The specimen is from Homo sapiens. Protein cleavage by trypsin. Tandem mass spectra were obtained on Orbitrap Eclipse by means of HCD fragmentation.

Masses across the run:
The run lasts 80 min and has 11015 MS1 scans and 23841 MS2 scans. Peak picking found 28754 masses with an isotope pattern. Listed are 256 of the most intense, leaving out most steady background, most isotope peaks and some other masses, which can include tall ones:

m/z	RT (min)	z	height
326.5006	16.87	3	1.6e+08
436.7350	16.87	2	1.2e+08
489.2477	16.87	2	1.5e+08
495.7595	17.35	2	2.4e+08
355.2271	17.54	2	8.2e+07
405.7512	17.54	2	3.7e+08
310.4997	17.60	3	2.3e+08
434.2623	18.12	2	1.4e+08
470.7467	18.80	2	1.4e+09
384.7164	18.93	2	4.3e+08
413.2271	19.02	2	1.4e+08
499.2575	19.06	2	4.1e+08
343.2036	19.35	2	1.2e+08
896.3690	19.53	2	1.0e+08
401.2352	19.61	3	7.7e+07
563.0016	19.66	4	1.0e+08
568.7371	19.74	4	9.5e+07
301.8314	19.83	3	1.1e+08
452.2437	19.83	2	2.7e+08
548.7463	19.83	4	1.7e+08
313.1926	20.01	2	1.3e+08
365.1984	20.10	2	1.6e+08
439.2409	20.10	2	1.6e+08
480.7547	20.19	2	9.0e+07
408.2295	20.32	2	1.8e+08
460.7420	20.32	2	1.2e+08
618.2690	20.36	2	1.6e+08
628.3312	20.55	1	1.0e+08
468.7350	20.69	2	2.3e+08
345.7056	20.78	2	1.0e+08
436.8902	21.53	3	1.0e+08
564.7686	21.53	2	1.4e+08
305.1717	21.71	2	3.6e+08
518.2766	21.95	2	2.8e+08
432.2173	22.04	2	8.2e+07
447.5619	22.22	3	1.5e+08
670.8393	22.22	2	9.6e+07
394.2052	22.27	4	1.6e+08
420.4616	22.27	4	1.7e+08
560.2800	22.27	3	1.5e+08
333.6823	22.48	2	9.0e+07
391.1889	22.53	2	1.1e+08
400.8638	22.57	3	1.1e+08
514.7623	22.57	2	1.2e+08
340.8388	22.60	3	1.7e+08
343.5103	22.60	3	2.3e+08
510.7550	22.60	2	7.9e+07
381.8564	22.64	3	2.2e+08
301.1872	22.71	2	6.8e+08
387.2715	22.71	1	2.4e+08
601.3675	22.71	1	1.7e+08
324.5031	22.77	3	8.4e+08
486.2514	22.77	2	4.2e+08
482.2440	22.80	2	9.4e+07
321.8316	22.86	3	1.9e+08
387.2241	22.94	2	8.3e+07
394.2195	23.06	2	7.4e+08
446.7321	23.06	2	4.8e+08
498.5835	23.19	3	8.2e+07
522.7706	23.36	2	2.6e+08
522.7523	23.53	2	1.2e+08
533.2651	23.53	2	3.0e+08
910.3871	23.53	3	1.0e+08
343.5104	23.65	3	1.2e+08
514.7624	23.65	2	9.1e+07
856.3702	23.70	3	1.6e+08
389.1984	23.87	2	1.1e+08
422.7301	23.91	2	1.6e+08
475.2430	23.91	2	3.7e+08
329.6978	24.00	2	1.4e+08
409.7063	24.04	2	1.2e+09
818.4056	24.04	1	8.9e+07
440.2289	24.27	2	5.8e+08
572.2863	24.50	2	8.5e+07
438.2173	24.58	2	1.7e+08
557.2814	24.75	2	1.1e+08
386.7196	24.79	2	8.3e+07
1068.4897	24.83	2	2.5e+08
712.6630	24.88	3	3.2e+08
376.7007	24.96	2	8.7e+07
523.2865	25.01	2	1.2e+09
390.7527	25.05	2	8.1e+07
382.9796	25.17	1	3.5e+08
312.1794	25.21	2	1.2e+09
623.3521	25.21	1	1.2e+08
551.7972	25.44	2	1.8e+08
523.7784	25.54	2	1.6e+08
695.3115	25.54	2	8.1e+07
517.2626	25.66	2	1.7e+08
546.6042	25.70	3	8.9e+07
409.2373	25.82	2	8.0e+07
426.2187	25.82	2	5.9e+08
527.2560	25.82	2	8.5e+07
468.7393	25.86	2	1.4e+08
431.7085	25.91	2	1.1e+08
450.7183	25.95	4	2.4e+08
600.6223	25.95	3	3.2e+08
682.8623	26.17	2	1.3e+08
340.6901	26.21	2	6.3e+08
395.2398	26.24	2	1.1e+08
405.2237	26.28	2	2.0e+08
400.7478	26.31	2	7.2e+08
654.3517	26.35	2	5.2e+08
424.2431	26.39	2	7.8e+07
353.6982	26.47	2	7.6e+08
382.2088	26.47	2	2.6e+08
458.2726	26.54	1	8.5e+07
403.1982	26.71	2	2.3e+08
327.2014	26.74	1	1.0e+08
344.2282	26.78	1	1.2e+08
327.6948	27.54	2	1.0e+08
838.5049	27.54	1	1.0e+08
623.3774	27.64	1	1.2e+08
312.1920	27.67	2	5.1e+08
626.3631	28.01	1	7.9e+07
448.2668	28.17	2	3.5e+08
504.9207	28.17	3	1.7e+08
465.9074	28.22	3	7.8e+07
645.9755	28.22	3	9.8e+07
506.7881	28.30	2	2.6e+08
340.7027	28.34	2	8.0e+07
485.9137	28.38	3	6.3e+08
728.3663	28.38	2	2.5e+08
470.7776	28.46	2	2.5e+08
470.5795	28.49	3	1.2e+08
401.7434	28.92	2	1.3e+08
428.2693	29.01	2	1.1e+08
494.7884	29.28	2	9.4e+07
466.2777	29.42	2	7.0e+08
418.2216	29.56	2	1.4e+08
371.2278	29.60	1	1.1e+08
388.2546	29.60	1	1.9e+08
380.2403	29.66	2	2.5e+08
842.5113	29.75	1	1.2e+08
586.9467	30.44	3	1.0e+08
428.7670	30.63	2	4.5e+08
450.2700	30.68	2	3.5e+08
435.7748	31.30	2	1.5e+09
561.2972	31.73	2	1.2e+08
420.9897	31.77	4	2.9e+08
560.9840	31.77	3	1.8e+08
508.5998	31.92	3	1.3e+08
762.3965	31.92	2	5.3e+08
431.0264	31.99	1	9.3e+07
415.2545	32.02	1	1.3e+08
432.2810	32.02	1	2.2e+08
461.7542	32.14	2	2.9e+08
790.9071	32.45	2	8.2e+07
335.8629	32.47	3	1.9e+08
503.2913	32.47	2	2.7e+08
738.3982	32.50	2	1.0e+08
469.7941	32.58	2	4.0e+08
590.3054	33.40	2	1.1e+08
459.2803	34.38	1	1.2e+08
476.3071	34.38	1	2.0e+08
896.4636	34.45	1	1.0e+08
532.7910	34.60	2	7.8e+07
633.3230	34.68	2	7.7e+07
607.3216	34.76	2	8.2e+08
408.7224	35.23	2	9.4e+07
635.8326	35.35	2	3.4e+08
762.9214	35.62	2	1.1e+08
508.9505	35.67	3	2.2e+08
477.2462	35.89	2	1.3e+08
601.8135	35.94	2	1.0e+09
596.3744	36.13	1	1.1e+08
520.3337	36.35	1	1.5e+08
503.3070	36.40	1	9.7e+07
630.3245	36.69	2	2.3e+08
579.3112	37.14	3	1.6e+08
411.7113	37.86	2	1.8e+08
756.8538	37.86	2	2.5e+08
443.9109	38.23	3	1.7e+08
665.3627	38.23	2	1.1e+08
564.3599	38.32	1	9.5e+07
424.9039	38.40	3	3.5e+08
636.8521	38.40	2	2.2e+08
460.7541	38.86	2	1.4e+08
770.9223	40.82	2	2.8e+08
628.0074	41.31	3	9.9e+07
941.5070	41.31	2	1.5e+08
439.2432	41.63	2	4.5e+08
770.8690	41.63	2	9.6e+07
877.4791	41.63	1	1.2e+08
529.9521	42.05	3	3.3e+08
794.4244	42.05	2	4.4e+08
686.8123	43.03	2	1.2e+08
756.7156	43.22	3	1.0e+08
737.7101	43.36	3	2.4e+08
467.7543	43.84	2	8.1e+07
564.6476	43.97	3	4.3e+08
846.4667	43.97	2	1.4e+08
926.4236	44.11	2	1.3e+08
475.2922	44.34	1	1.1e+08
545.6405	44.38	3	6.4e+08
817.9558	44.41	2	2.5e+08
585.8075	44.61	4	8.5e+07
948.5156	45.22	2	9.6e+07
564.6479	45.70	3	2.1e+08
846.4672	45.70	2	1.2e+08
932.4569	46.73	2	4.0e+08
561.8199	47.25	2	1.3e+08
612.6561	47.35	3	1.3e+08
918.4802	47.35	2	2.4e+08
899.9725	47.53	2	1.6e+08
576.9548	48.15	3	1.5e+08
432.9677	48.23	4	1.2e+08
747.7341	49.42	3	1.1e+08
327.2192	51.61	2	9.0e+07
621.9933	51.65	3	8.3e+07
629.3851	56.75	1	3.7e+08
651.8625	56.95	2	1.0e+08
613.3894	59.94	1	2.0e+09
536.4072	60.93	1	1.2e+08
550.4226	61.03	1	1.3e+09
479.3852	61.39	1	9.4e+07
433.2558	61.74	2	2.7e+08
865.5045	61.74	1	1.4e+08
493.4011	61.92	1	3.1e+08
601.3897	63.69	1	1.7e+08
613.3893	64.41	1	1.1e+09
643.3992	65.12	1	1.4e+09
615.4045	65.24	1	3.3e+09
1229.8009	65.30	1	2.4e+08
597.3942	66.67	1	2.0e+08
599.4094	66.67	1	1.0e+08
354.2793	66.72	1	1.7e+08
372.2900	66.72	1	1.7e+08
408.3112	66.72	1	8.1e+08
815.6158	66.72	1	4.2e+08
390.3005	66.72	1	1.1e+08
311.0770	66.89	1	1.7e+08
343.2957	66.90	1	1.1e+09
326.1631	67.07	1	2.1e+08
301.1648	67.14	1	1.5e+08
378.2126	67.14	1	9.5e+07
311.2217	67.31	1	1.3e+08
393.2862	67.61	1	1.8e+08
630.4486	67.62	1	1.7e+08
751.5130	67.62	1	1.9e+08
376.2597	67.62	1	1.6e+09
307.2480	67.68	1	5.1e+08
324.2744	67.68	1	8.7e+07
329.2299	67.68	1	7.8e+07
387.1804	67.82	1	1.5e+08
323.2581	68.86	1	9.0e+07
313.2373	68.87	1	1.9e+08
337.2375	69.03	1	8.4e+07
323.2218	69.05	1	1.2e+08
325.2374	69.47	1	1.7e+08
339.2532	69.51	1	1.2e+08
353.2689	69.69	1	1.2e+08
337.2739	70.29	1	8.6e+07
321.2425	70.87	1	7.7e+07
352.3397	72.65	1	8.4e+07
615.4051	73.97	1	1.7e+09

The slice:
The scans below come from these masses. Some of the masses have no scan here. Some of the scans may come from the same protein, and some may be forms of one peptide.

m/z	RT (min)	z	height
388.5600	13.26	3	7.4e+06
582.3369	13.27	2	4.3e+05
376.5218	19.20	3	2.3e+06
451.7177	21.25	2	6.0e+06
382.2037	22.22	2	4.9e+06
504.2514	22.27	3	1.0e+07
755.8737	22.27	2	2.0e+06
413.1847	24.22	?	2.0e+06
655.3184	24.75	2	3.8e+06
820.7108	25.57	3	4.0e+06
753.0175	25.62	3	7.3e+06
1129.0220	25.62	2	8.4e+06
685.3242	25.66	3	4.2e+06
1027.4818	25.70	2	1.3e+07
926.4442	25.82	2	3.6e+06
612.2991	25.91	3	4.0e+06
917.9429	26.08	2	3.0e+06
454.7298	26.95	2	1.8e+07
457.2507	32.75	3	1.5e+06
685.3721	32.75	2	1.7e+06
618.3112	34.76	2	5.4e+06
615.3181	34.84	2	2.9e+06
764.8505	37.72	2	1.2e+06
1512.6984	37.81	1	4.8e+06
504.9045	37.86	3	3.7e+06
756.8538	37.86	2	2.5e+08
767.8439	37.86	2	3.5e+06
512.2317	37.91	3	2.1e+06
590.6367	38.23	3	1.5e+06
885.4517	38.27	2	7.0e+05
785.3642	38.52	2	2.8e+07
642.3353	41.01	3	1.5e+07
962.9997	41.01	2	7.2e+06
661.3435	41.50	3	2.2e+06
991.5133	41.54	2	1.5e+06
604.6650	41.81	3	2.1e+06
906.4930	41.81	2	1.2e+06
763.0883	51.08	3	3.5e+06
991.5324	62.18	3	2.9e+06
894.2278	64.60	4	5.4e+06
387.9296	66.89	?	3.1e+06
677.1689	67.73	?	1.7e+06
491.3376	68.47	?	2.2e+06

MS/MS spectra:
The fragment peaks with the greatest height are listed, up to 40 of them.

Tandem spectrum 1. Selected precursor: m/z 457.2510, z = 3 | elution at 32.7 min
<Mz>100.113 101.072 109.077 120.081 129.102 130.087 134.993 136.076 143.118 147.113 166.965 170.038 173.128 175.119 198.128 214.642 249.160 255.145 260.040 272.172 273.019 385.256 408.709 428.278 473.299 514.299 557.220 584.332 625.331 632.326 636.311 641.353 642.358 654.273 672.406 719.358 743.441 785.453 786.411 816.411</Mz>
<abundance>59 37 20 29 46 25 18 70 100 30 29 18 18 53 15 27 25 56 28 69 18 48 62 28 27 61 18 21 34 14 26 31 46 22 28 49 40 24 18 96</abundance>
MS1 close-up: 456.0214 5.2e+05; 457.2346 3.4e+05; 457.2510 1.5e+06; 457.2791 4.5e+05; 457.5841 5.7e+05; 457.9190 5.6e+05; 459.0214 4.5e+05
Peptide matches:
* RWLQGSQELPR (0.99)
Protein: Immunoglobulin alpha-2 heavy chain (P0DOX2) (or a close relative)
Peak identities:
y1 175.119
y2 272.172
y3 385.256
y4 514.299
y5 642.358
y7 786.411
b4 584.332
b5 641.353
y2-NH3 255.145
y5-NH3 625.331
a3 428.278
imm(Q) 101.072

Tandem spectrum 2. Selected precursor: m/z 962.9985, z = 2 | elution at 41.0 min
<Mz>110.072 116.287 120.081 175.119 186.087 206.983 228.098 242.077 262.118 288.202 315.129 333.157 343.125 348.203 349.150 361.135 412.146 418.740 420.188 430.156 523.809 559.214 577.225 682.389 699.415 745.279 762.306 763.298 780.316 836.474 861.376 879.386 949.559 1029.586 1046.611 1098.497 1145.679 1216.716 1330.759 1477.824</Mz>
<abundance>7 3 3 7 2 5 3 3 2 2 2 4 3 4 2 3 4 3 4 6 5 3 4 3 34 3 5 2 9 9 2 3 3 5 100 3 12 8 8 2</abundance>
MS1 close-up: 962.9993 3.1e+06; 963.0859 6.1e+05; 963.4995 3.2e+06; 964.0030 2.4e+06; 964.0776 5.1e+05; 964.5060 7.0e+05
Peptide matches:
* DSGTSFNAVPLHPNTVLR (0.99)
Protein: Zymogen granule membrane protein 16 (ZG16, O60844)
Peak identities:
y1 175.119
y2 288.202
y6 699.415
y7 836.474
y8 949.559
y9 1046.611
y9++ 523.809
y10 1145.679
y11 1216.716
y12 1330.759
y13 1477.824
b4 361.135
b8 780.316
b9 879.386
y6-NH3 682.389
y9-NH3 1029.586
b3-H2O 242.077
b4-H2O 343.125
b5-H2O 430.156
b6-H2O 577.225
b8-H2O 762.306
b9-H2O 861.376
internal-NA 186.087
internal-FN 262.118
internal-FNA 333.157
internal-PLH 348.203
internal-SFN 349.150
internal-SFNA 420.188
imm(H) 110.072
imm(F) 120.081

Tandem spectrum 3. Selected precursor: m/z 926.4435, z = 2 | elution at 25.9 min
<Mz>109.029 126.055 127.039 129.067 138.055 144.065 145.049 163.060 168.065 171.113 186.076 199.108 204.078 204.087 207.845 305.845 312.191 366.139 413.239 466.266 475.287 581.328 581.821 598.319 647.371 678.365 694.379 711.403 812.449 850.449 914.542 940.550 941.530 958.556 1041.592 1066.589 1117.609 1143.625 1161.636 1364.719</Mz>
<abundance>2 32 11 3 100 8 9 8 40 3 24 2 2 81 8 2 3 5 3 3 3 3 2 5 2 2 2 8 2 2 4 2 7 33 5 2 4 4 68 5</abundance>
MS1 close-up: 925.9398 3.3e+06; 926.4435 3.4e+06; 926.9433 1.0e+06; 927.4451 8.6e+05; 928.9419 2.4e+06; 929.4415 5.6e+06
Peptide matches:
* TPLTAN[+892.3172]ITK at M+1 (0.90)
Protein: Immunoglobulin alpha-2 heavy chain (P0DOX2) (or a close relative)
Peak identities:
y4 475.287
y6 647.371
b2 199.108
b3 312.191
b4 413.239
b6 598.319
b7 711.403
b8 812.449
b5-H2O 466.266
b7-NH3 694.379
a2 171.113
HexNAc fragment oxonium 138.055
HexNAc fragment oxonium 144.065
HexNAc-2H2O oxonium 168.065
HexNAc-H2O oxonium 186.076
HexNAc oxonium 204.087
HexHexNAc oxonium 366.139
Y0 958.556
Y1 1161.636
Y2 1364.719

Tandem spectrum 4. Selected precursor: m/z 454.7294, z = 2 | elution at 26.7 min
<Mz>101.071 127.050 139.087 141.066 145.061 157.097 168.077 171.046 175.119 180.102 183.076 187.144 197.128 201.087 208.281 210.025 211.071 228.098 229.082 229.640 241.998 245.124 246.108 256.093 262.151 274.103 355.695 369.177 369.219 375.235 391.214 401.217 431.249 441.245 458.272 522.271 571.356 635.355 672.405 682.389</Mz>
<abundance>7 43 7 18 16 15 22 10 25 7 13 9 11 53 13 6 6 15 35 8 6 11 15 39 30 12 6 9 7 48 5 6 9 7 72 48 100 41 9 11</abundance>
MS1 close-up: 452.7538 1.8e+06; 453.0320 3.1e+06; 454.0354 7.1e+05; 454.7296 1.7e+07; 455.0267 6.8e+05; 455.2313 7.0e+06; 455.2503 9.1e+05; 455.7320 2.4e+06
Peptide matches:
* [+57.0215]-DTLM[+15.9949]ISR (0.65)
* D[+57.0215]TLM[+15.9949]ISR (0.10)
Peak identities (top candidate):
y1 175.119
y2 262.151
y3 375.235
y4 522.271
y5 635.355
b2 274.103
y2-NH3 245.124
y4-CH4SO 458.272
y5-CH4SO 571.356
y6-CH4SO 672.405
b2-H2O 256.093
b3-H2O 369.177
a1 145.061
a2 246.108

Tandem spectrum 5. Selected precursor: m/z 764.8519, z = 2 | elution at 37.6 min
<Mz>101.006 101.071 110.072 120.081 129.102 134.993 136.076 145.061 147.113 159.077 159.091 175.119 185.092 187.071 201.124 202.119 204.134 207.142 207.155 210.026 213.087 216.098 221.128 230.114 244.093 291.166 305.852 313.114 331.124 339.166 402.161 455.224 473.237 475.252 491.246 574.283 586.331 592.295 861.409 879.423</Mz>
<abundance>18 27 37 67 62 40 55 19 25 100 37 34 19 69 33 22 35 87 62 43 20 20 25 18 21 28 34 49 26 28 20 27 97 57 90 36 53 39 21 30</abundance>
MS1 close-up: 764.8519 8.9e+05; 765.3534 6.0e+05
Peptide matches:
* DASGATFTWTP[+15.9949]SSGK (0.70)
Protein: Immunoglobulin alpha-2 heavy chain (P0DOX2) (or a close relative), if the peptide is right
Peak identities:
y1 147.113
y2 204.134
y3 291.166
y5 491.246
y6 592.295
y8 879.423
b2 187.071
b4 331.124
b5 402.161
y1-H2O 129.102
y5-H2O 473.237
y6-H2O 574.283
y8-H2O 861.409
b4-H2O 313.114
a2 159.077
internal-SG 145.061
internal-ASG 216.098
internal-GAT 230.114
imm(F) 120.081
imm(W) 159.091

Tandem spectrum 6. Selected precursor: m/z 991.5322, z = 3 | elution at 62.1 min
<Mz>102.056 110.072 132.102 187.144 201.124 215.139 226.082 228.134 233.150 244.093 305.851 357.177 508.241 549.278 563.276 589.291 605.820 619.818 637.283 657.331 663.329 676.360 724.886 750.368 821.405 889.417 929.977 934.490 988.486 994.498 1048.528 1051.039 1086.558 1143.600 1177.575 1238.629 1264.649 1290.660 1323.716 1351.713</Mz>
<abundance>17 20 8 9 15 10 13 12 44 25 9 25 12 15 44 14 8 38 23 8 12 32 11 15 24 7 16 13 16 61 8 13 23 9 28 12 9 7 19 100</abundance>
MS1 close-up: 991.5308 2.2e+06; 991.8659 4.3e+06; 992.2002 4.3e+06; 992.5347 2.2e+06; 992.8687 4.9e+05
Peptide matches:
* SGNTFRPEVHLLPPPSEELALNELVTL (0.99)
Protein: Immunoglobulin alpha-2 heavy chain (P0DOX2) (or a close relative)
Peak identities:
y1 132.102
y2 233.150
b8 889.417
b9 988.486
b10++ 563.276
b11 1238.629
b11++ 619.818
b12 1351.713
b12++ 676.360
b13++ 724.886
b17++ 929.977
b18++ 994.498
b19++ 1051.039
b20++ 1086.558
b23++ 1264.649
y2-H2O 215.139
a12 1323.716
internal-VT 201.124
internal-NE-H2O 226.082
internal-LN 228.134
internal-NE 244.093
internal-LNE 357.177
internal-PPPSE 508.241
internal-PPPSEE 637.283
imm(E) 102.056
imm(H) 110.072

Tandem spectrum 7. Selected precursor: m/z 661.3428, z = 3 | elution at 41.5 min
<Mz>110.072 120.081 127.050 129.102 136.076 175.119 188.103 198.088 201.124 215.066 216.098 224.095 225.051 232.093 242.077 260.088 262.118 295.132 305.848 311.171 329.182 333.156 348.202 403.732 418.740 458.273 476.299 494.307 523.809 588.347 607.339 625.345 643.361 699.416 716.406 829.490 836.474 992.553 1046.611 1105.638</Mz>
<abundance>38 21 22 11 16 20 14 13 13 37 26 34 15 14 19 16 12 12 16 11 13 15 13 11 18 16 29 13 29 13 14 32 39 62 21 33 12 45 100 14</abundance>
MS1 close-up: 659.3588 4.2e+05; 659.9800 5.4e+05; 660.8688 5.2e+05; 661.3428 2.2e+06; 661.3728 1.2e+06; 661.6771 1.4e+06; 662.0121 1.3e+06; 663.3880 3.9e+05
Peptide matches:
* [+57.0215]-DSGTSFNAVPLHPNTVLR (0.25)
* D[+57.0215]SGTSFNAVPLHPNTVLR (0.05)
Protein: Zymogen granule membrane protein 16 (ZG16, O60844), if the peptide is right
Peak identities (top candidate):
y1 175.119
y6 699.416
y7 836.474
y7++ 418.740
y9 1046.611
y9++ 523.809
b2 260.088
b2-H2O 242.077
a2 232.093
internal-FNA 333.156
internal-PLH 348.202
imm(H) 110.072
imm(F) 120.081

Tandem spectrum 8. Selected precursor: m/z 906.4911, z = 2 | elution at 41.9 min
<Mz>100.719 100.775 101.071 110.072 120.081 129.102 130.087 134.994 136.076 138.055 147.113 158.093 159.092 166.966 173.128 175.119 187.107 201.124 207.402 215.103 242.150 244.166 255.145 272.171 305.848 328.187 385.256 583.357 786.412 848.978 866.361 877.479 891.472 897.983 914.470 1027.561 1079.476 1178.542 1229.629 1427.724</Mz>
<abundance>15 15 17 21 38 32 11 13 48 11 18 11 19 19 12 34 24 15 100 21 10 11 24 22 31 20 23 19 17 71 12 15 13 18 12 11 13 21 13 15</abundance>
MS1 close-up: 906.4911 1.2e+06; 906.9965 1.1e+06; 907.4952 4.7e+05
Relative to scan 1, the neutral mass is about 442.24 Da heavier. Shared peaks include that scan's y1, y2, y3 and y7.
Peptide matches:
* DVLVRW[+15.9949]LQGSQELPR (0.90)
Protein: Immunoglobulin alpha-2 heavy chain (P0DOX2) (or a close relative)
Peak identities:
y1 175.119
y2 272.171
y3 385.256
y7 786.412
y8 914.470
y9 1027.561
y10 1229.629
y14++ 848.978
b2 215.103
b3 328.187
b5 583.357
b12 1427.724
y1-NH3 158.093
y2-NH3 255.145
a2 187.107
precursor-NH3++ 897.983
internal-LQ 242.150
imm(Q) 101.071
imm(W) 159.092

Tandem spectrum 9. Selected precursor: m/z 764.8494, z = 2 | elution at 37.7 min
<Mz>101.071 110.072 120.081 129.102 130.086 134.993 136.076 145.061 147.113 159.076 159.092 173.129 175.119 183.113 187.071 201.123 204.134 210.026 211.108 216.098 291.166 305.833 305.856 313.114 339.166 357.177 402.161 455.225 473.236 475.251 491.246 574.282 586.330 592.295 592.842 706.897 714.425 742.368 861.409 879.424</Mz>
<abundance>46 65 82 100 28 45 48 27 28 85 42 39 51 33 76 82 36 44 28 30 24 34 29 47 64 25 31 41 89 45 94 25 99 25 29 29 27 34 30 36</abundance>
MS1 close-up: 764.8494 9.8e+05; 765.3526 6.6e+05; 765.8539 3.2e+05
Peptide matches:
* DASGATFTWTP[+15.9949]SSGK (0.70)
Protein: Immunoglobulin alpha-2 heavy chain (P0DOX2) (or a close relative), if the peptide is right
Peak identities:
y1 147.113
y2 204.134
y3 291.166
y5 491.246
y6 592.295
y8 879.424
b2 187.071
b5 402.161
y1-H2O 129.102
y1-NH3 130.086
y5-H2O 473.236
y6-H2O 574.282
y8-H2O 861.409
b4-H2O 313.114
a2 159.076
internal-SG 145.061
internal-ASG 216.098
imm(F) 120.081
imm(W) 159.092

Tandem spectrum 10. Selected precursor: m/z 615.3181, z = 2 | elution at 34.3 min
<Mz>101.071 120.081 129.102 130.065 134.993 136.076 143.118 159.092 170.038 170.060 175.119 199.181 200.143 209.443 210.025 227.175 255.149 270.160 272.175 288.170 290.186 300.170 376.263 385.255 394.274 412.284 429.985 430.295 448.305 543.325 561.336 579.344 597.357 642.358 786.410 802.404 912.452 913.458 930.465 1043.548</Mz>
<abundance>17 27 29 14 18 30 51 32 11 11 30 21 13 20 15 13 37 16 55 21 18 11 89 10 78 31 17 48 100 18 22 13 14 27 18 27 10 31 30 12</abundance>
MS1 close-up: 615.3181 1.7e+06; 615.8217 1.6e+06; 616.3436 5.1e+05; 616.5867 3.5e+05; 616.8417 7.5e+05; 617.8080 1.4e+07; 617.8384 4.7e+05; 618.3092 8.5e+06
Peptide matches: unassigned

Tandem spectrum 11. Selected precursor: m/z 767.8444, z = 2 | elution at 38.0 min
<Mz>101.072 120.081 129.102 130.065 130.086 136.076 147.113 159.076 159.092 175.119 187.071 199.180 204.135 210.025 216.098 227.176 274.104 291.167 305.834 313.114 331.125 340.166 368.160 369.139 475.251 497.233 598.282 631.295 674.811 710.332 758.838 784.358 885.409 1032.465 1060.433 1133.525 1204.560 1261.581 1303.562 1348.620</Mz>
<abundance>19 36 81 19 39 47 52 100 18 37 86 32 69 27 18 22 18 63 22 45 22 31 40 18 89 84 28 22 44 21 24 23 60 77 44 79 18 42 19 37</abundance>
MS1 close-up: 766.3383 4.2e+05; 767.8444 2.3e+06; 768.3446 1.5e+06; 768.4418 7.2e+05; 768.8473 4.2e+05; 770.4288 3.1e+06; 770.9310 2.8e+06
Peptide matches: unidentified

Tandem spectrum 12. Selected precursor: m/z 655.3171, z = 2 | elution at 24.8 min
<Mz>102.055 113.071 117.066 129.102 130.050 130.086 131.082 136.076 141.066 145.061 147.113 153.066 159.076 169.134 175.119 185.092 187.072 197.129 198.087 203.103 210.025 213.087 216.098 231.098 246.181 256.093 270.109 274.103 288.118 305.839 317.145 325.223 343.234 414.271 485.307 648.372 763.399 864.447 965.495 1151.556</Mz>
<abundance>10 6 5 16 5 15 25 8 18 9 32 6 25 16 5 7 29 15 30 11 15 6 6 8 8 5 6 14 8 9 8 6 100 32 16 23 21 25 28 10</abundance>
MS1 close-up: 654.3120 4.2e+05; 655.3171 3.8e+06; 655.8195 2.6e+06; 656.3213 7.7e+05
Peptide matches: unassigned

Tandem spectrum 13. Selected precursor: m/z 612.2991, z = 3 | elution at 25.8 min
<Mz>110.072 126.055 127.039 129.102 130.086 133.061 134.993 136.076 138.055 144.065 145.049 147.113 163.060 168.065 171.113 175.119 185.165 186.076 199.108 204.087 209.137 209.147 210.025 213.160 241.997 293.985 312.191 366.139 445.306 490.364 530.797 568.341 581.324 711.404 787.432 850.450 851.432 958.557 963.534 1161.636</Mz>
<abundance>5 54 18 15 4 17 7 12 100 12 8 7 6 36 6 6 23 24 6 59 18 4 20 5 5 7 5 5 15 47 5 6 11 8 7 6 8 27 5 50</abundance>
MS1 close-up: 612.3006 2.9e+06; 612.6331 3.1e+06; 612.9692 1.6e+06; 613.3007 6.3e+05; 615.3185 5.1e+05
Peptide matches:
* TPLTAN[+876.3223]ITK (0.90)
Protein: Immunoglobulin alpha-2 heavy chain (P0DOX2) (or a close relative)
Peak identities:
y1 147.113
b2 199.108
b3 312.191
b7 711.404
y1-H2O 129.102
y1-NH3 130.086
a2 171.113
HexNAc fragment oxonium 138.055
HexNAc fragment oxonium 144.065
HexNAc-2H2O oxonium 168.065
HexNAc-H2O oxonium 186.076
HexNAc oxonium 204.087
HexHexNAc oxonium 366.139
Y1++ 581.324
Y0 958.557
Y1 1161.636

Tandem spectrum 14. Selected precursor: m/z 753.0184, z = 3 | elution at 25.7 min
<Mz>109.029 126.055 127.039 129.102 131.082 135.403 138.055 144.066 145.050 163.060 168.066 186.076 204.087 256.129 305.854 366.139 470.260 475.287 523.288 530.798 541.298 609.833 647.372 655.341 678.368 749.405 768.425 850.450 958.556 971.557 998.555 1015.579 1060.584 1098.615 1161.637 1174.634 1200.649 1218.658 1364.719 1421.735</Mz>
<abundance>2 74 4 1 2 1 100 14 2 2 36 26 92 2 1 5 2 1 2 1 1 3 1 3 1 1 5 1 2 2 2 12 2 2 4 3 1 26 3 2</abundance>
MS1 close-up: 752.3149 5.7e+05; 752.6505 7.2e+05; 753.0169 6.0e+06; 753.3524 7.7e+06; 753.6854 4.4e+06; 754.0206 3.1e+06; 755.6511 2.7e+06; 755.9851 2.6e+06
Peptide matches:
* TPLTAN[+1298.4760]ITK (0.90)
Protein: Immunoglobulin alpha-2 heavy chain (P0DOX2) (or a close relative)
Peak identities:
y4 475.287
y6 647.372
y1-H2O 129.102
HexNAc fragment oxonium 138.055
HexNAc fragment oxonium 144.066
HexNAc-2H2O oxonium 168.066
HexNAc-H2O oxonium 186.076
HexNAc oxonium 204.087
HexHexNAc oxonium 366.139
Y0 958.556
Y1 1161.637
Y2 1364.719

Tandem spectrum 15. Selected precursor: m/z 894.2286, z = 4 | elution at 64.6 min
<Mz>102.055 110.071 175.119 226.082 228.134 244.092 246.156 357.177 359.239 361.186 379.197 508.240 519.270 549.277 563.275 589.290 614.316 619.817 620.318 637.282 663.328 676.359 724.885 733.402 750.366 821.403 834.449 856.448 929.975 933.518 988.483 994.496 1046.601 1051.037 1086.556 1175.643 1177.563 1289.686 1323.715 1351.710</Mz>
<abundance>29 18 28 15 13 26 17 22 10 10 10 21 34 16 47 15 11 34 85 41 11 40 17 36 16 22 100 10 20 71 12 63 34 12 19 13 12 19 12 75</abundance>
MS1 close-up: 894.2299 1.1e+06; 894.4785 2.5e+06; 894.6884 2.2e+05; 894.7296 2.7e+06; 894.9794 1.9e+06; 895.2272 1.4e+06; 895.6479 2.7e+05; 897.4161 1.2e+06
Relative to scan 6, this peptide measures about 601.31 Da heavier. The peaks in common include that scan's b11++, b12, b12++, b13++, b17++, b18++, b19++ and b20++. Moved by the same mass: that scan's y1 to 733.402 (y6 here), y2 to 834.449 (y7 here).
Peptide matches:
* SGNTFRPEVHLLPPPSEELALNELVTLTC[+57.0215]LAR (0.99)
Protein: Immunoglobulin alpha-2 heavy chain (P0DOX2) (or a close relative)
Peak identities:
y1 175.119
y2 246.156
y3 359.239
y4 519.270
y5 620.318
y6 733.402
y7 834.449
y8 933.518
y9 1046.601
y10 1175.643
y11 1289.686
b9 988.483
b10++ 563.275
b11++ 619.817
b12 1351.710
b12++ 676.359
b13++ 724.885
b17++ 929.975
b18++ 994.496
b19++ 1051.037
b20++ 1086.556
b16-H2O++ 856.448
a12 1323.715
internal-NE-H2O 226.082
internal-LN 228.134
internal-NE 244.092
internal-LNE 357.177
internal-PPPS 379.197
internal-PPPSE 508.240
internal-PPPSEE 637.282
imm(E) 102.055
imm(H) 110.071

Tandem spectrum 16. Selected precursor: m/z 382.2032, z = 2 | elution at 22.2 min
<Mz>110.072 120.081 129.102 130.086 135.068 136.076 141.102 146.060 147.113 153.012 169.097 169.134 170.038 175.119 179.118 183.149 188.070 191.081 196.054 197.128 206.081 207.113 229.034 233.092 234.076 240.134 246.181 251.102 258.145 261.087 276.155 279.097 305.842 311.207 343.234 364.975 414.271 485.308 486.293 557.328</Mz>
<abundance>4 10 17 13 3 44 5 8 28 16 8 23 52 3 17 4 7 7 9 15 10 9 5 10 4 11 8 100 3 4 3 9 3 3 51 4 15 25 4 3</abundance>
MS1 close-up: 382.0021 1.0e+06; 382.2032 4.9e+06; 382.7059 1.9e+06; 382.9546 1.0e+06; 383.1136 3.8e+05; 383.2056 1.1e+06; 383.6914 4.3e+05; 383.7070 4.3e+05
Peptide matches:
* DYAAPVK (0.99)
Protein: Immunoglobulin heavy variable 3-15 (IGHV3-15, A0A0B4J1V0)
Peak identities:
y1 147.113
y2 246.181
y3 343.234
y4 414.271
y5 485.308
b2 279.097
y1-H2O 129.102
y1-NH3 130.086
b2-H2O 261.087
a2 251.102
internal-AP-CO 141.102
internal-AP 169.097
internal-PV-CO 169.134
internal-PV 197.128
internal-AAP 240.134
imm(Y) 136.076

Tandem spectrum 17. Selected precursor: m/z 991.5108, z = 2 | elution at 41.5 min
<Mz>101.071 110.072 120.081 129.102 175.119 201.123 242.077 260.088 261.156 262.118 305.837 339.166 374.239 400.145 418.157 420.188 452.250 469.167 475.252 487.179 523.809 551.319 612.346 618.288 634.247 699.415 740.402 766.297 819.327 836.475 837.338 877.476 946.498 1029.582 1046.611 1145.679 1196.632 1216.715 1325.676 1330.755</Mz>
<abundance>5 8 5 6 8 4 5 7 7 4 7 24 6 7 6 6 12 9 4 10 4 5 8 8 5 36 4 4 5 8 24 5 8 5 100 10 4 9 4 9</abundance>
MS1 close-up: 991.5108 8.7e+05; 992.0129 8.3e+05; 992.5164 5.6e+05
Against scan 2, this peptide measures about 57.02 Da heavier. The peaks in common include that scan's y1, y6, y7, y9, y9++, y10, y11 and y12. Shifted by that mass: scan 2's b4 to 418.157, b8 to 837.338.
Peptide matches:
* [+57.0215]-DSGTSFNAVPLHPNTVLR (0.65)
Protein: Zymogen granule membrane protein 16 (ZG16, O60844), if the peptide is right
Peak identities:
y1 175.119
y6 699.415
y7 836.475
y9 1046.611
y9++ 523.809
y10 1145.679
y11 1216.715
y12 1330.755
b2 260.088
b4 418.157
b7 766.297
b8 837.338
y9-NH3 1029.582
b2-H2O 242.077
b4-H2O 400.145
b5-H2O 487.179
b6-H2O 634.247
b8-H2O 819.327
internal-TV 201.123
internal-FN 262.118
internal-SFNA 420.188
imm(H) 110.072
imm(F) 120.081

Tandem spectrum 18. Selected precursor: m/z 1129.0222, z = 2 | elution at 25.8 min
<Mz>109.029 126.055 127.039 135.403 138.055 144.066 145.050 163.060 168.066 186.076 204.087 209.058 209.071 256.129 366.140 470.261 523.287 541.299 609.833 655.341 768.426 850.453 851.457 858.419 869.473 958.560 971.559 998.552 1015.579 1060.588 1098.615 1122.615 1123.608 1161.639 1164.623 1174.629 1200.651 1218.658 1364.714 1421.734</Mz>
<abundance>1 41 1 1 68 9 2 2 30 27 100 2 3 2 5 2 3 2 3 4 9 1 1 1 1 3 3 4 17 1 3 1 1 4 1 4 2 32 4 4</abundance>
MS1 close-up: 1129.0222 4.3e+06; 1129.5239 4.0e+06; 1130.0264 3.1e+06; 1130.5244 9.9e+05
Peptide matches: no reliable match

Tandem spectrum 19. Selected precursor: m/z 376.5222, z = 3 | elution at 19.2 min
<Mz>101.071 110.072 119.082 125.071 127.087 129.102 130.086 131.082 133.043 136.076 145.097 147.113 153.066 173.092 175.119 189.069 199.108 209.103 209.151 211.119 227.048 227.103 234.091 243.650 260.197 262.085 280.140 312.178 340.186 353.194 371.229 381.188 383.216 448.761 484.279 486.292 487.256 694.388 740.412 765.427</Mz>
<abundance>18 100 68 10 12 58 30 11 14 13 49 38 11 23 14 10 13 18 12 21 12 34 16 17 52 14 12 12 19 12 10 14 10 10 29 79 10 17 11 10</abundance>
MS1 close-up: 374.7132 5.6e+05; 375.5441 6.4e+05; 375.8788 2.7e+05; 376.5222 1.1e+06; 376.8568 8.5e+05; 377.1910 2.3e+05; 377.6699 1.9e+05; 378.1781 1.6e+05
Peptide matches:
* TC[+57.0215]TAAHPELK (0.99)
Protein: Immunoglobulin alpha-2 heavy chain (P0DOX2) (or a close relative)
Peak identities:
y1 147.113
y2 260.197
y4 486.292
y4++ 243.650
y5++ 312.178
y6 694.388
y7 765.427
y7++ 383.216
b2 262.085
y1-H2O 129.102
y1-NH3 130.086
y3-H2O 371.229
a2 234.091
internal-TA-CO 145.097
internal-TA 173.092
internal-PE-CO 199.108
internal-AH 209.103
internal-PE 227.103
internal-AAH 280.140
internal-PEL 340.186
internal-TAAH 381.188
imm(H) 110.072
imm(C(cam)) 133.043

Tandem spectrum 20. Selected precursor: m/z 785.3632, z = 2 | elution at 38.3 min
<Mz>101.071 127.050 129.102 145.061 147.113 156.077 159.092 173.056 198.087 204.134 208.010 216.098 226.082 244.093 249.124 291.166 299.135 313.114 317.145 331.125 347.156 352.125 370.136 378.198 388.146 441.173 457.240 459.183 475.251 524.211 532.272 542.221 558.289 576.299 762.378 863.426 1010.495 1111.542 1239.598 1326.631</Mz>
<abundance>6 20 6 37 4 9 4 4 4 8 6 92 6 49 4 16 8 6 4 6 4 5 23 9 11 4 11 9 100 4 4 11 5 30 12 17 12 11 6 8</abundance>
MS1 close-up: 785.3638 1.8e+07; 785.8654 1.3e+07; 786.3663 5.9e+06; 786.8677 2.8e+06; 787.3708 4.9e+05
Peptide matches:
* [+57.0215]-DASGATFTWTPSSGK (0.70)
* D[+57.0215]ASGATFTWTPSSGK (0.20)
Protein: Immunoglobulin alpha-2 heavy chain (P0DOX2) (or a close relative)
Peak identities (top candidate):
y1 147.113
y2 204.134
y3 291.166
y4 378.198
y5 475.251
y6 576.299
y7 762.378
y8 863.426
y9 1010.495
y10 1111.542
y12 1239.598
y13 1326.631
b1 173.056
b2 244.093
b3 331.125
b4 388.146
b5 459.183
y1-H2O 129.102
y5-H2O 457.240
y6-H2O 558.289
b2-H2O 226.082
b3-H2O 313.114
b4-H2O 370.136
b5-H2O 441.173
b6-H2O 542.221
a1 145.061
a2 216.098
internal-TF 249.124
internal-SGAT 317.145
imm(W) 159.092

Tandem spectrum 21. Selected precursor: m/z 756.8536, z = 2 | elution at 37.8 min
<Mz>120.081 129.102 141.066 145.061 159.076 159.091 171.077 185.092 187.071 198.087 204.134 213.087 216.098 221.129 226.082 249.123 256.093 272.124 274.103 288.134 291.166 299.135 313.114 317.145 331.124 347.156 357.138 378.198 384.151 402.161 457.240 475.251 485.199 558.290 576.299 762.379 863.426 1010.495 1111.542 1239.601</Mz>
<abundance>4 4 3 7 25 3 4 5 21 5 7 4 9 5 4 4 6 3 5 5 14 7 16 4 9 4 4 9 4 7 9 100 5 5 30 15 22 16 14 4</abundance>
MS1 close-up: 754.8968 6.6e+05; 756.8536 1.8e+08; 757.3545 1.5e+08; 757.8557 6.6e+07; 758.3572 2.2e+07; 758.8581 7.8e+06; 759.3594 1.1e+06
Peptide matches:
* DASGATFTWTPSSGK (0.99)
Protein: Immunoglobulin alpha-2 heavy chain (P0DOX2) (or a close relative)
Peak identities:
y2 204.134
y3 291.166
y4 378.198
y5 475.251
y6 576.299
y7 762.379
y8 863.426
y9 1010.495
y10 1111.542
y12 1239.601
b2 187.071
b3 274.103
b4 331.124
b5 402.161
y1-H2O 129.102
y5-H2O 457.240
y6-H2O 558.290
b3-H2O 256.093
b4-H2O 313.114
b5-H2O 384.151
b6-H2O 485.199
a2 159.076
internal-SG 145.061
internal-PS 185.092
internal-ASG-H2O 198.087
internal-ASG 216.098
internal-TF-CO 221.129
internal-TF 249.123
internal-PSS 272.124
internal-TW 288.134
internal-SGAT 317.145
imm(F) 120.081
imm(W) 159.091

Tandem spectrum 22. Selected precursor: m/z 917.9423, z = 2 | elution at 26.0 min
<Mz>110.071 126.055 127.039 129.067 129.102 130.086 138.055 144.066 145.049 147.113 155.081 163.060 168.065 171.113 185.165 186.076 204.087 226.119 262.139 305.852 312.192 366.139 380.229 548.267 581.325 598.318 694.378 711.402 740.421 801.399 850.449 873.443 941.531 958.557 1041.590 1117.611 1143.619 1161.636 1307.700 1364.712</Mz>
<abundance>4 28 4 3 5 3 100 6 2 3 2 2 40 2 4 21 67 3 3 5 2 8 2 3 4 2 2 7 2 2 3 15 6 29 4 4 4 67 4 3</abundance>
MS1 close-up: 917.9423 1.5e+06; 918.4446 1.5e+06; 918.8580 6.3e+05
Peptide matches:
* TPLTAN[+876.3223]ITK (0.90)
Protein: Immunoglobulin alpha-2 heavy chain (P0DOX2) (or a close relative)
Peak identities:
y1 147.113
b3 312.192
b6 598.318
b7 711.402
y1-H2O 129.102
y1-NH3 130.086
b7-NH3 694.378
a2 171.113
HexNAc fragment oxonium 138.055
HexNAc fragment oxonium 144.066
HexNAc-2H2O oxonium 168.065
HexNAc-H2O oxonium 186.076
HexNAc oxonium 204.087
HexHexNAc oxonium 366.139
Y1++ 581.325
Y0 958.557
Y1 1161.636
Y1+Fuc 1307.700
Y2 1364.712

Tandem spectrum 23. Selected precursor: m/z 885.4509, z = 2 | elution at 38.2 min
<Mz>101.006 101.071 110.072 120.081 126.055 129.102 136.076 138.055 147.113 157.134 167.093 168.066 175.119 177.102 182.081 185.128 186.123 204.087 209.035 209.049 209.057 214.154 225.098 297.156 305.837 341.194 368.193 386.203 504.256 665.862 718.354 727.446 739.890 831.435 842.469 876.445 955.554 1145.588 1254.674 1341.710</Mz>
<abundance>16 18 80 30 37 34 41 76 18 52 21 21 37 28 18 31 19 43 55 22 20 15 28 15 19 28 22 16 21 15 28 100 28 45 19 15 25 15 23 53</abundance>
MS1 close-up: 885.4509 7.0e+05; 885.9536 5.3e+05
Peptide matches:
* [+57.0215]-FSHSGNQLDGPITALR (0.20)
* FSH[+57.0215]SGNQLDGPITALR (0.05)
Protein: Zymogen granule membrane protein 16 (ZG16, O60844), if the peptide is right
Peak identities (top candidate):
y1 175.119
y7 727.446
y8 842.469
y9 955.554
y12 1254.674
y13 1341.710
y14++ 739.890
a1 177.102
precursor-H2O++ 876.445
imm(Q) 101.071
imm(H) 110.072
imm(F) 120.081

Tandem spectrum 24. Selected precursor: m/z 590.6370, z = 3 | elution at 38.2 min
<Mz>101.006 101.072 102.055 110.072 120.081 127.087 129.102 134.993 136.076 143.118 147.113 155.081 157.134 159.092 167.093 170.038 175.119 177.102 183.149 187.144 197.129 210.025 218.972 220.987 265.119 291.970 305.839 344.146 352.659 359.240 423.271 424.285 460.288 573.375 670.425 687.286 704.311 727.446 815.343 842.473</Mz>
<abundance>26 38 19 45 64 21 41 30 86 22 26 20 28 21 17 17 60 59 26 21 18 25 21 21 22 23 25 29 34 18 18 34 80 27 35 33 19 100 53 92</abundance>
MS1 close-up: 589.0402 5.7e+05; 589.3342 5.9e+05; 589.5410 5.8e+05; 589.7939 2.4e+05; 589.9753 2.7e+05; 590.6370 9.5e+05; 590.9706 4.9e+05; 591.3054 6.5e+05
Peptide matches:
* [+57.0215]-FSHSGNQLDGPITALR (0.50)
* FSH[+57.0215]SGNQLDGPITALR (0.15)
Protein: Zymogen granule membrane protein 16 (ZG16, O60844), if the peptide is right
Peak identities (top candidate):
y1 175.119
y3 359.240
y4 460.288
y5 573.375
y6 670.425
y7 727.446
y8 842.473
b6 687.286
b6++ 344.146
b7 815.343
a1 177.102
internal-GP-CO 127.087
internal-GP 155.081
imm(Q) 101.072
imm(H) 110.072
imm(F) 120.081

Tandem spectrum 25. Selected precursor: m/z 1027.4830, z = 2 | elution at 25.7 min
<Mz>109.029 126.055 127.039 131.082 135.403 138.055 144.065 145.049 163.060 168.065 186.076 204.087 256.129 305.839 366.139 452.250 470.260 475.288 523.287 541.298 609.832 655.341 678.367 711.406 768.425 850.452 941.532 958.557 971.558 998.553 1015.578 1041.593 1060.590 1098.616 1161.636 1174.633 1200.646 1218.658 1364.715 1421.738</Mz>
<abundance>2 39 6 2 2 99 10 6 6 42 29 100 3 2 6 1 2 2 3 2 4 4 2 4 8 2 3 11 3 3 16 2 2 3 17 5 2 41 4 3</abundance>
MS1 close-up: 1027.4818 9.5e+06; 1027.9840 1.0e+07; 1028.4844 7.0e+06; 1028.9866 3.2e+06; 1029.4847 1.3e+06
Peptide matches:
* TPLTAN[+1095.3966]ITK (0.90)
Protein: Immunoglobulin alpha-2 heavy chain (P0DOX2) (or a close relative)
Peak identities:
y4 475.288
b7 711.406
HexNAc fragment oxonium 138.055
HexNAc fragment oxonium 144.065
HexNAc-2H2O oxonium 168.065
HexNAc-H2O oxonium 186.076
HexNAc oxonium 204.087
HexHexNAc oxonium 366.139
Y0 958.557
Y1 1161.636
Y2 1364.715

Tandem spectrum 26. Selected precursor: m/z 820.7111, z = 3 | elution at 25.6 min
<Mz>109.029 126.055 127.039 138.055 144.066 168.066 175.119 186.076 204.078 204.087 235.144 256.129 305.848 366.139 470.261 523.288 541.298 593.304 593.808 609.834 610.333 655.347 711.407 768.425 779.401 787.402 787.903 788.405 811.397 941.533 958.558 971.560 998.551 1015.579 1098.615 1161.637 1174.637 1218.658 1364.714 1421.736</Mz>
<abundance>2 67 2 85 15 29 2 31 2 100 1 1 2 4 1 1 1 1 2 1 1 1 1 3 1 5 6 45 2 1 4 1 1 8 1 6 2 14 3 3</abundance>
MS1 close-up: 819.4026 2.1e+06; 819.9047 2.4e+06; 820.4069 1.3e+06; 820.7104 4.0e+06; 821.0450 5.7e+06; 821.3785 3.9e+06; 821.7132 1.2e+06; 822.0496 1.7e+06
Peptide matches: no reliable match

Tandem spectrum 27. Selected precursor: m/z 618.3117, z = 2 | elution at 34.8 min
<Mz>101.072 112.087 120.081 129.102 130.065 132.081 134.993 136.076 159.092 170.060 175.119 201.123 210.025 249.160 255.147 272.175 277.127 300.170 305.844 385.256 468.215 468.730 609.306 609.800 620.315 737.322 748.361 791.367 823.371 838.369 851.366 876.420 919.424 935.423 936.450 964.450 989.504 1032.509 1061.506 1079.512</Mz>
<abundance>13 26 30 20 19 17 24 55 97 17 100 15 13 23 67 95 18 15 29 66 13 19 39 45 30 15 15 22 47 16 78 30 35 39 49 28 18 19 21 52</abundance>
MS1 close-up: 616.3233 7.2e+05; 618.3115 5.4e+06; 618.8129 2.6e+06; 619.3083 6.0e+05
Peptide matches:
* WLQGSQELPR with a sodium ion in place of a proton (+21.982 Da); the site is not settled (0.40)
Protein: Immunoglobulin alpha-2 heavy chain (P0DOX2) (or a close relative), if the peptide is right
Peak identities:
y1 175.119
y2 272.175
y3 385.256
y8 936.450
y8++ 468.730
b2 300.170
b7 851.366
b8 964.450
b9 1061.506
y2-NH3 255.147
y7-NH3 791.367
y8-NH3 919.424
y9-NH3 1032.509
a7 823.371
precursor-H2O++ 609.306
precursor-NH3++ 609.800
imm(Q) 101.072
imm(R-NH3) 112.087
imm(W) 159.092

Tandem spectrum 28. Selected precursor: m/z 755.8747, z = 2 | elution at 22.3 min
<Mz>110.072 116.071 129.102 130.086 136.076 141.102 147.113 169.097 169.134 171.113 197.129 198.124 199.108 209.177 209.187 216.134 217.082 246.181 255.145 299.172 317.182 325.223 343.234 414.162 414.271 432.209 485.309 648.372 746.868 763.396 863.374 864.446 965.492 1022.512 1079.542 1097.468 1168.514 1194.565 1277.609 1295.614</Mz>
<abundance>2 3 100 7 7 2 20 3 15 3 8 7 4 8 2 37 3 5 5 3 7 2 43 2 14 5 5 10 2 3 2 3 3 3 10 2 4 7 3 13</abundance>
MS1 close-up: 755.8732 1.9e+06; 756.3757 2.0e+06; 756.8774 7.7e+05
Against scan 16, the neutral mass is about 747.34 Da heavier. The peaks in common include scan 16's y1, y2, y3, y4 and y5.
Peptide matches:
* SKTDGGTTDYAAPVK (0.99)
Protein: Immunoglobulin heavy variable 3-15 (IGHV3-15, A0A0B4J1V0)
Peak identities:
y1 147.113
y2 246.181
y3 343.234
y4 414.271
y5 485.309
y6 648.372
y7 763.396
y8 864.446
y9 965.492
y10 1022.512
y11 1079.542
y12 1194.565
y13 1295.614
b2 216.134
b3 317.182
b4 432.209
b9 863.374
b11 1097.468
b12 1168.514
y1-H2O 129.102
y1-NH3 130.086
y3-H2O 325.223
y13-H2O 1277.609
b2-H2O 198.124
b2-NH3 199.108
b3-H2O 299.172
precursor-H2O++ 746.868
internal-AP-CO 141.102
internal-AP 169.097
internal-PV-CO 169.134
internal-PV 197.129
internal-TD 217.082
imm(Y) 136.076

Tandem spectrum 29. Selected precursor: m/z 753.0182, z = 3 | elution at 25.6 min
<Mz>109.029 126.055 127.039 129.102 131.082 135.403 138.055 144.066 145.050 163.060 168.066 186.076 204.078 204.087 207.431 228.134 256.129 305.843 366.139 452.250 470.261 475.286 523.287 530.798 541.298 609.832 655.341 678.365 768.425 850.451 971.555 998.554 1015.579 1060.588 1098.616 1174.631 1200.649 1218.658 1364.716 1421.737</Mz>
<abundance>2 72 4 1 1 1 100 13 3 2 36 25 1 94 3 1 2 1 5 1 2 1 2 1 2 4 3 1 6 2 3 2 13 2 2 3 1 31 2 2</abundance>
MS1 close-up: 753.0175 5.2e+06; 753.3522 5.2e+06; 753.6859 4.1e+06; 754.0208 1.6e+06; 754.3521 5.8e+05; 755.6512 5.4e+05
Peptide matches: unidentified

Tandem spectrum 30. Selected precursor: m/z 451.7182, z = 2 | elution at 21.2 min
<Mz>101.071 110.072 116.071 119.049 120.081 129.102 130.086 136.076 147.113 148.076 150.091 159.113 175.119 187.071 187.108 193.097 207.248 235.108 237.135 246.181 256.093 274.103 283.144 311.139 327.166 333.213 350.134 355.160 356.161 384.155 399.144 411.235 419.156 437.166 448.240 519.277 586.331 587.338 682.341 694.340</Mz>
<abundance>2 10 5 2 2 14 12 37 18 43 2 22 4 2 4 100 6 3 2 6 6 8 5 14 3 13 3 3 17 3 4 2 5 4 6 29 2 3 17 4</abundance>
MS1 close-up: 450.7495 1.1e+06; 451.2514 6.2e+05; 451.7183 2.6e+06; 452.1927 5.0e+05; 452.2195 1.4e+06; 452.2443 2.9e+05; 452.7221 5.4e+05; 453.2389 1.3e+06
Peptide matches:
* [+57.0215]-YYADSVK (0.90)
Protein: Immunoglobulin alpha-2 heavy chain (P0DOX2) (or a close relative)
Peak identities:
y1 147.113
y2 246.181
y3 333.213
y4 448.240
y5 519.277
y6 682.341
b2 384.155
y1-H2O 129.102
y1-NH3 130.086
a1 193.097
a2 356.161
internal-SV-CO 159.113
internal-AD 187.071
internal-SV 187.108
internal-YA 235.108
internal-ADS-H2O 256.093
internal-ADS 274.103
internal-YAD 350.134
internal-YADS 437.166
imm(Y) 136.076

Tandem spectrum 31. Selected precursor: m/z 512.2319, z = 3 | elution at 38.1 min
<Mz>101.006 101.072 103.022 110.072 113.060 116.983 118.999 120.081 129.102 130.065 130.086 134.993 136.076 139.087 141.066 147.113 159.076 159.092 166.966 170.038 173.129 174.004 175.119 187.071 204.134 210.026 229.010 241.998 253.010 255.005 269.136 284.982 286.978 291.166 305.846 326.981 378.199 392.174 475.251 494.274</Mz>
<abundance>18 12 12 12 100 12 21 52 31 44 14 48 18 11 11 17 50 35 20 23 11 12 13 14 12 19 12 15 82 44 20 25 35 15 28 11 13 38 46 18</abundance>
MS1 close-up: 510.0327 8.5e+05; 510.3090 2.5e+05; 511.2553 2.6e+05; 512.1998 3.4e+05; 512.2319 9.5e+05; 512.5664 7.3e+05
Peptide matches:
* DASGATFTWTPSSGK and a sodium ion in place of a proton (+21.982 Da), position not fixed by the fragments (0.40)
Protein: Immunoglobulin alpha-2 heavy chain (P0DOX2) (or a close relative), if the peptide is right
Peak identities:
y1 147.113
y2 204.134
y3 291.166
y4 378.199
y5 475.251
y1-H2O 129.102
y1-NH3 130.086
imm(F) 120.081
imm(W) 159.092

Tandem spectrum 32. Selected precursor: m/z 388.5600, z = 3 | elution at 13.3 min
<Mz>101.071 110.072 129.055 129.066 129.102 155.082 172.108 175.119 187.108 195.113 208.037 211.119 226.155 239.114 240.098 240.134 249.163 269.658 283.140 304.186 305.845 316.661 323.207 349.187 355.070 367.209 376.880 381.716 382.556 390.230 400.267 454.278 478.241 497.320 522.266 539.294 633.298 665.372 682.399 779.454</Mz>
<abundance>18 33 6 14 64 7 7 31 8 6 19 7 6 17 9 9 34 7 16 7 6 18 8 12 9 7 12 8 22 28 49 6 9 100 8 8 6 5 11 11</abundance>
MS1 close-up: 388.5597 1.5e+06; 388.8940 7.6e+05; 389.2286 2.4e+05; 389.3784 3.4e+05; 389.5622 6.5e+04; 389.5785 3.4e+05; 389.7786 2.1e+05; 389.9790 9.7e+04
Peptide matches:
* QQKPGQPPKR (0.99)
Peak identities:
y1 175.119
y3 400.267
y4 497.320
y4++ 249.163
y6 682.399
y7 779.454
y7++ 390.230
y8++ 454.278
b5 539.294
y6-NH3 665.372
y7-NH3++ 381.716
b2-H2O 239.114
b2-NH3 240.098
b3-H2O 367.209
b5-NH3 522.266
a1 101.071
precursor-H2O+++ 382.556
internal-PG 155.082
internal-PP 195.113
internal-KP 226.155
internal-PGQ 283.140
internal-PPK 323.207

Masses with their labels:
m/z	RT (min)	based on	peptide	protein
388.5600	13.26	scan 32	QQKPGQPPKR	-
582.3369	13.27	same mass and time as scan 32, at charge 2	QQKPGQPPKR	-
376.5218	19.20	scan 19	TC[+57.0215]TAAHPELK	Immunoglobulin alpha-2 heavy chain (P0DOX2) (or a close relative)
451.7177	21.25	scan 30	[+57.0215]-YYADSVK	Immunoglobulin alpha-2 heavy chain (P0DOX2) (or a close relative)
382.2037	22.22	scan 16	DYAAPVK	IGHV3-15
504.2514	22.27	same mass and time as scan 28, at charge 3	SKTDGGTTDYAAPVK	IGHV3-15
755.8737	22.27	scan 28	SKTDGGTTDYAAPVK	IGHV3-15
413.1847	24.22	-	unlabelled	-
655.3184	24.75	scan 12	unlabelled	-
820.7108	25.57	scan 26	unlabelled	-
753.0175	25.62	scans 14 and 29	TPLTAN[+1298.4760]ITK	Immunoglobulin alpha-2 heavy chain (P0DOX2) (or a close relative)
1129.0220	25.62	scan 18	unlabelled	-
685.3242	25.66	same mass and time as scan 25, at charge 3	TPLTAN[+1095.3966]ITK	Immunoglobulin alpha-2 heavy chain (P0DOX2) (or a close relative)
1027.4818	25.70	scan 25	TPLTAN[+1095.3966]ITK	Immunoglobulin alpha-2 heavy chain (P0DOX2) (or a close relative)
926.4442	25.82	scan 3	TPLTAN[+892.3172]ITK at M+1	Immunoglobulin alpha-2 heavy chain (P0DOX2) (or a close relative)
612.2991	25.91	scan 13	TPLTAN[+876.3223]ITK	Immunoglobulin alpha-2 heavy chain (P0DOX2) (or a close relative)
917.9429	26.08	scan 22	TPLTAN[+876.3223]ITK	Immunoglobulin alpha-2 heavy chain (P0DOX2) (or a close relative)
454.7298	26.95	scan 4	[+57.0215]-DTLM[+15.9949]ISR (uncertain)	-
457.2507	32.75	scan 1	RWLQGSQELPR	Immunoglobulin alpha-2 heavy chain (P0DOX2) (or a close relative)
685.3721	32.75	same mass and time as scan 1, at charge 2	RWLQGSQELPR	Immunoglobulin alpha-2 heavy chain (P0DOX2) (or a close relative)
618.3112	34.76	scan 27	WLQGSQELPR and a sodium ion in place of a proton (+21.982 Da), position not fixed by the fragments (only a guess)	Immunoglobulin alpha-2 heavy chain (P0DOX2) (or a close relative), if the peptide is right
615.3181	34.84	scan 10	unlabelled	-
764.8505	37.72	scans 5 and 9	DASGATFTWTP[+15.9949]SSGK (uncertain)	Immunoglobulin alpha-2 heavy chain (P0DOX2) (or a close relative), if the peptide is right
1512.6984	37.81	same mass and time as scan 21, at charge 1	DASGATFTWTPSSGK	Immunoglobulin alpha-2 heavy chain (P0DOX2) (or a close relative)
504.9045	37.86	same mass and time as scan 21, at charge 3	DASGATFTWTPSSGK	Immunoglobulin alpha-2 heavy chain (P0DOX2) (or a close relative)
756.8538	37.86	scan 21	DASGATFTWTPSSGK	Immunoglobulin alpha-2 heavy chain (P0DOX2) (or a close relative)
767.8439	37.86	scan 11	unlabelled	-
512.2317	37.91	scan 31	DASGATFTWTPSSGK, carrying a sodium ion in place of a proton (+21.982 Da) at an undetermined site (only a guess)	Immunoglobulin alpha-2 heavy chain (P0DOX2) (or a close relative), if the peptide is right
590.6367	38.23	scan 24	[+57.0215]-FSHSGNQLDGPITALR (uncertain)	ZG16, if the peptide is right
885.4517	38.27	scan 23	[+57.0215]-FSHSGNQLDGPITALR (only a guess)	ZG16, if the peptide is right
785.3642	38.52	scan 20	[+57.0215]-DASGATFTWTPSSGK (site uncertain)	Immunoglobulin alpha-2 heavy chain (P0DOX2) (or a close relative)
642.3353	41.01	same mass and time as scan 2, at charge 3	DSGTSFNAVPLHPNTVLR	ZG16
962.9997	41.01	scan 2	DSGTSFNAVPLHPNTVLR	ZG16
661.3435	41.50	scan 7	[+57.0215]-DSGTSFNAVPLHPNTVLR (only a guess)	ZG16, if the peptide is right
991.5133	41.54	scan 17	[+57.0215]-DSGTSFNAVPLHPNTVLR (uncertain)	ZG16, if the peptide is right
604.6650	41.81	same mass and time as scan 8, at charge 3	DVLVRW[+15.9949]LQGSQELPR	Immunoglobulin alpha-2 heavy chain (P0DOX2) (or a close relative)
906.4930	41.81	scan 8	DVLVRW[+15.9949]LQGSQELPR	Immunoglobulin alpha-2 heavy chain (P0DOX2) (or a close relative)
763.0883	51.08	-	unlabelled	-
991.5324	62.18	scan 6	SGNTFRPEVHLLPPPSEELALNELVTL	Immunoglobulin alpha-2 heavy chain (P0DOX2) (or a close relative)
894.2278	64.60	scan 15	SGNTFRPEVHLLPPPSEELALNELVTLTC[+57.0215]LAR	Immunoglobulin alpha-2 heavy chain (P0DOX2) (or a close relative)
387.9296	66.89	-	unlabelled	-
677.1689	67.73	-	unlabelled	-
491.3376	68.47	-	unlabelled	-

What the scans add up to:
- Scans 1, 3, 6, 8, 13, 14, 15, 19, 20, 21, 22, 25 and 30: 8 peptides of Immunoglobulin alpha-2 heavy chain (P0DOX2). These scans cover residues 58-64, 256-270, 305-355 and 361-375 of its 455 residues. Each could also come from a close relative. Scans 5, 9, 27 and 31 may belong here too.
- Scans 16 and 28: 2 peptides of Immunoglobulin heavy variable 3-15 (IGHV3-15, A0A0B4J1V0). These scans cover residues 72-86 of its 119 residues.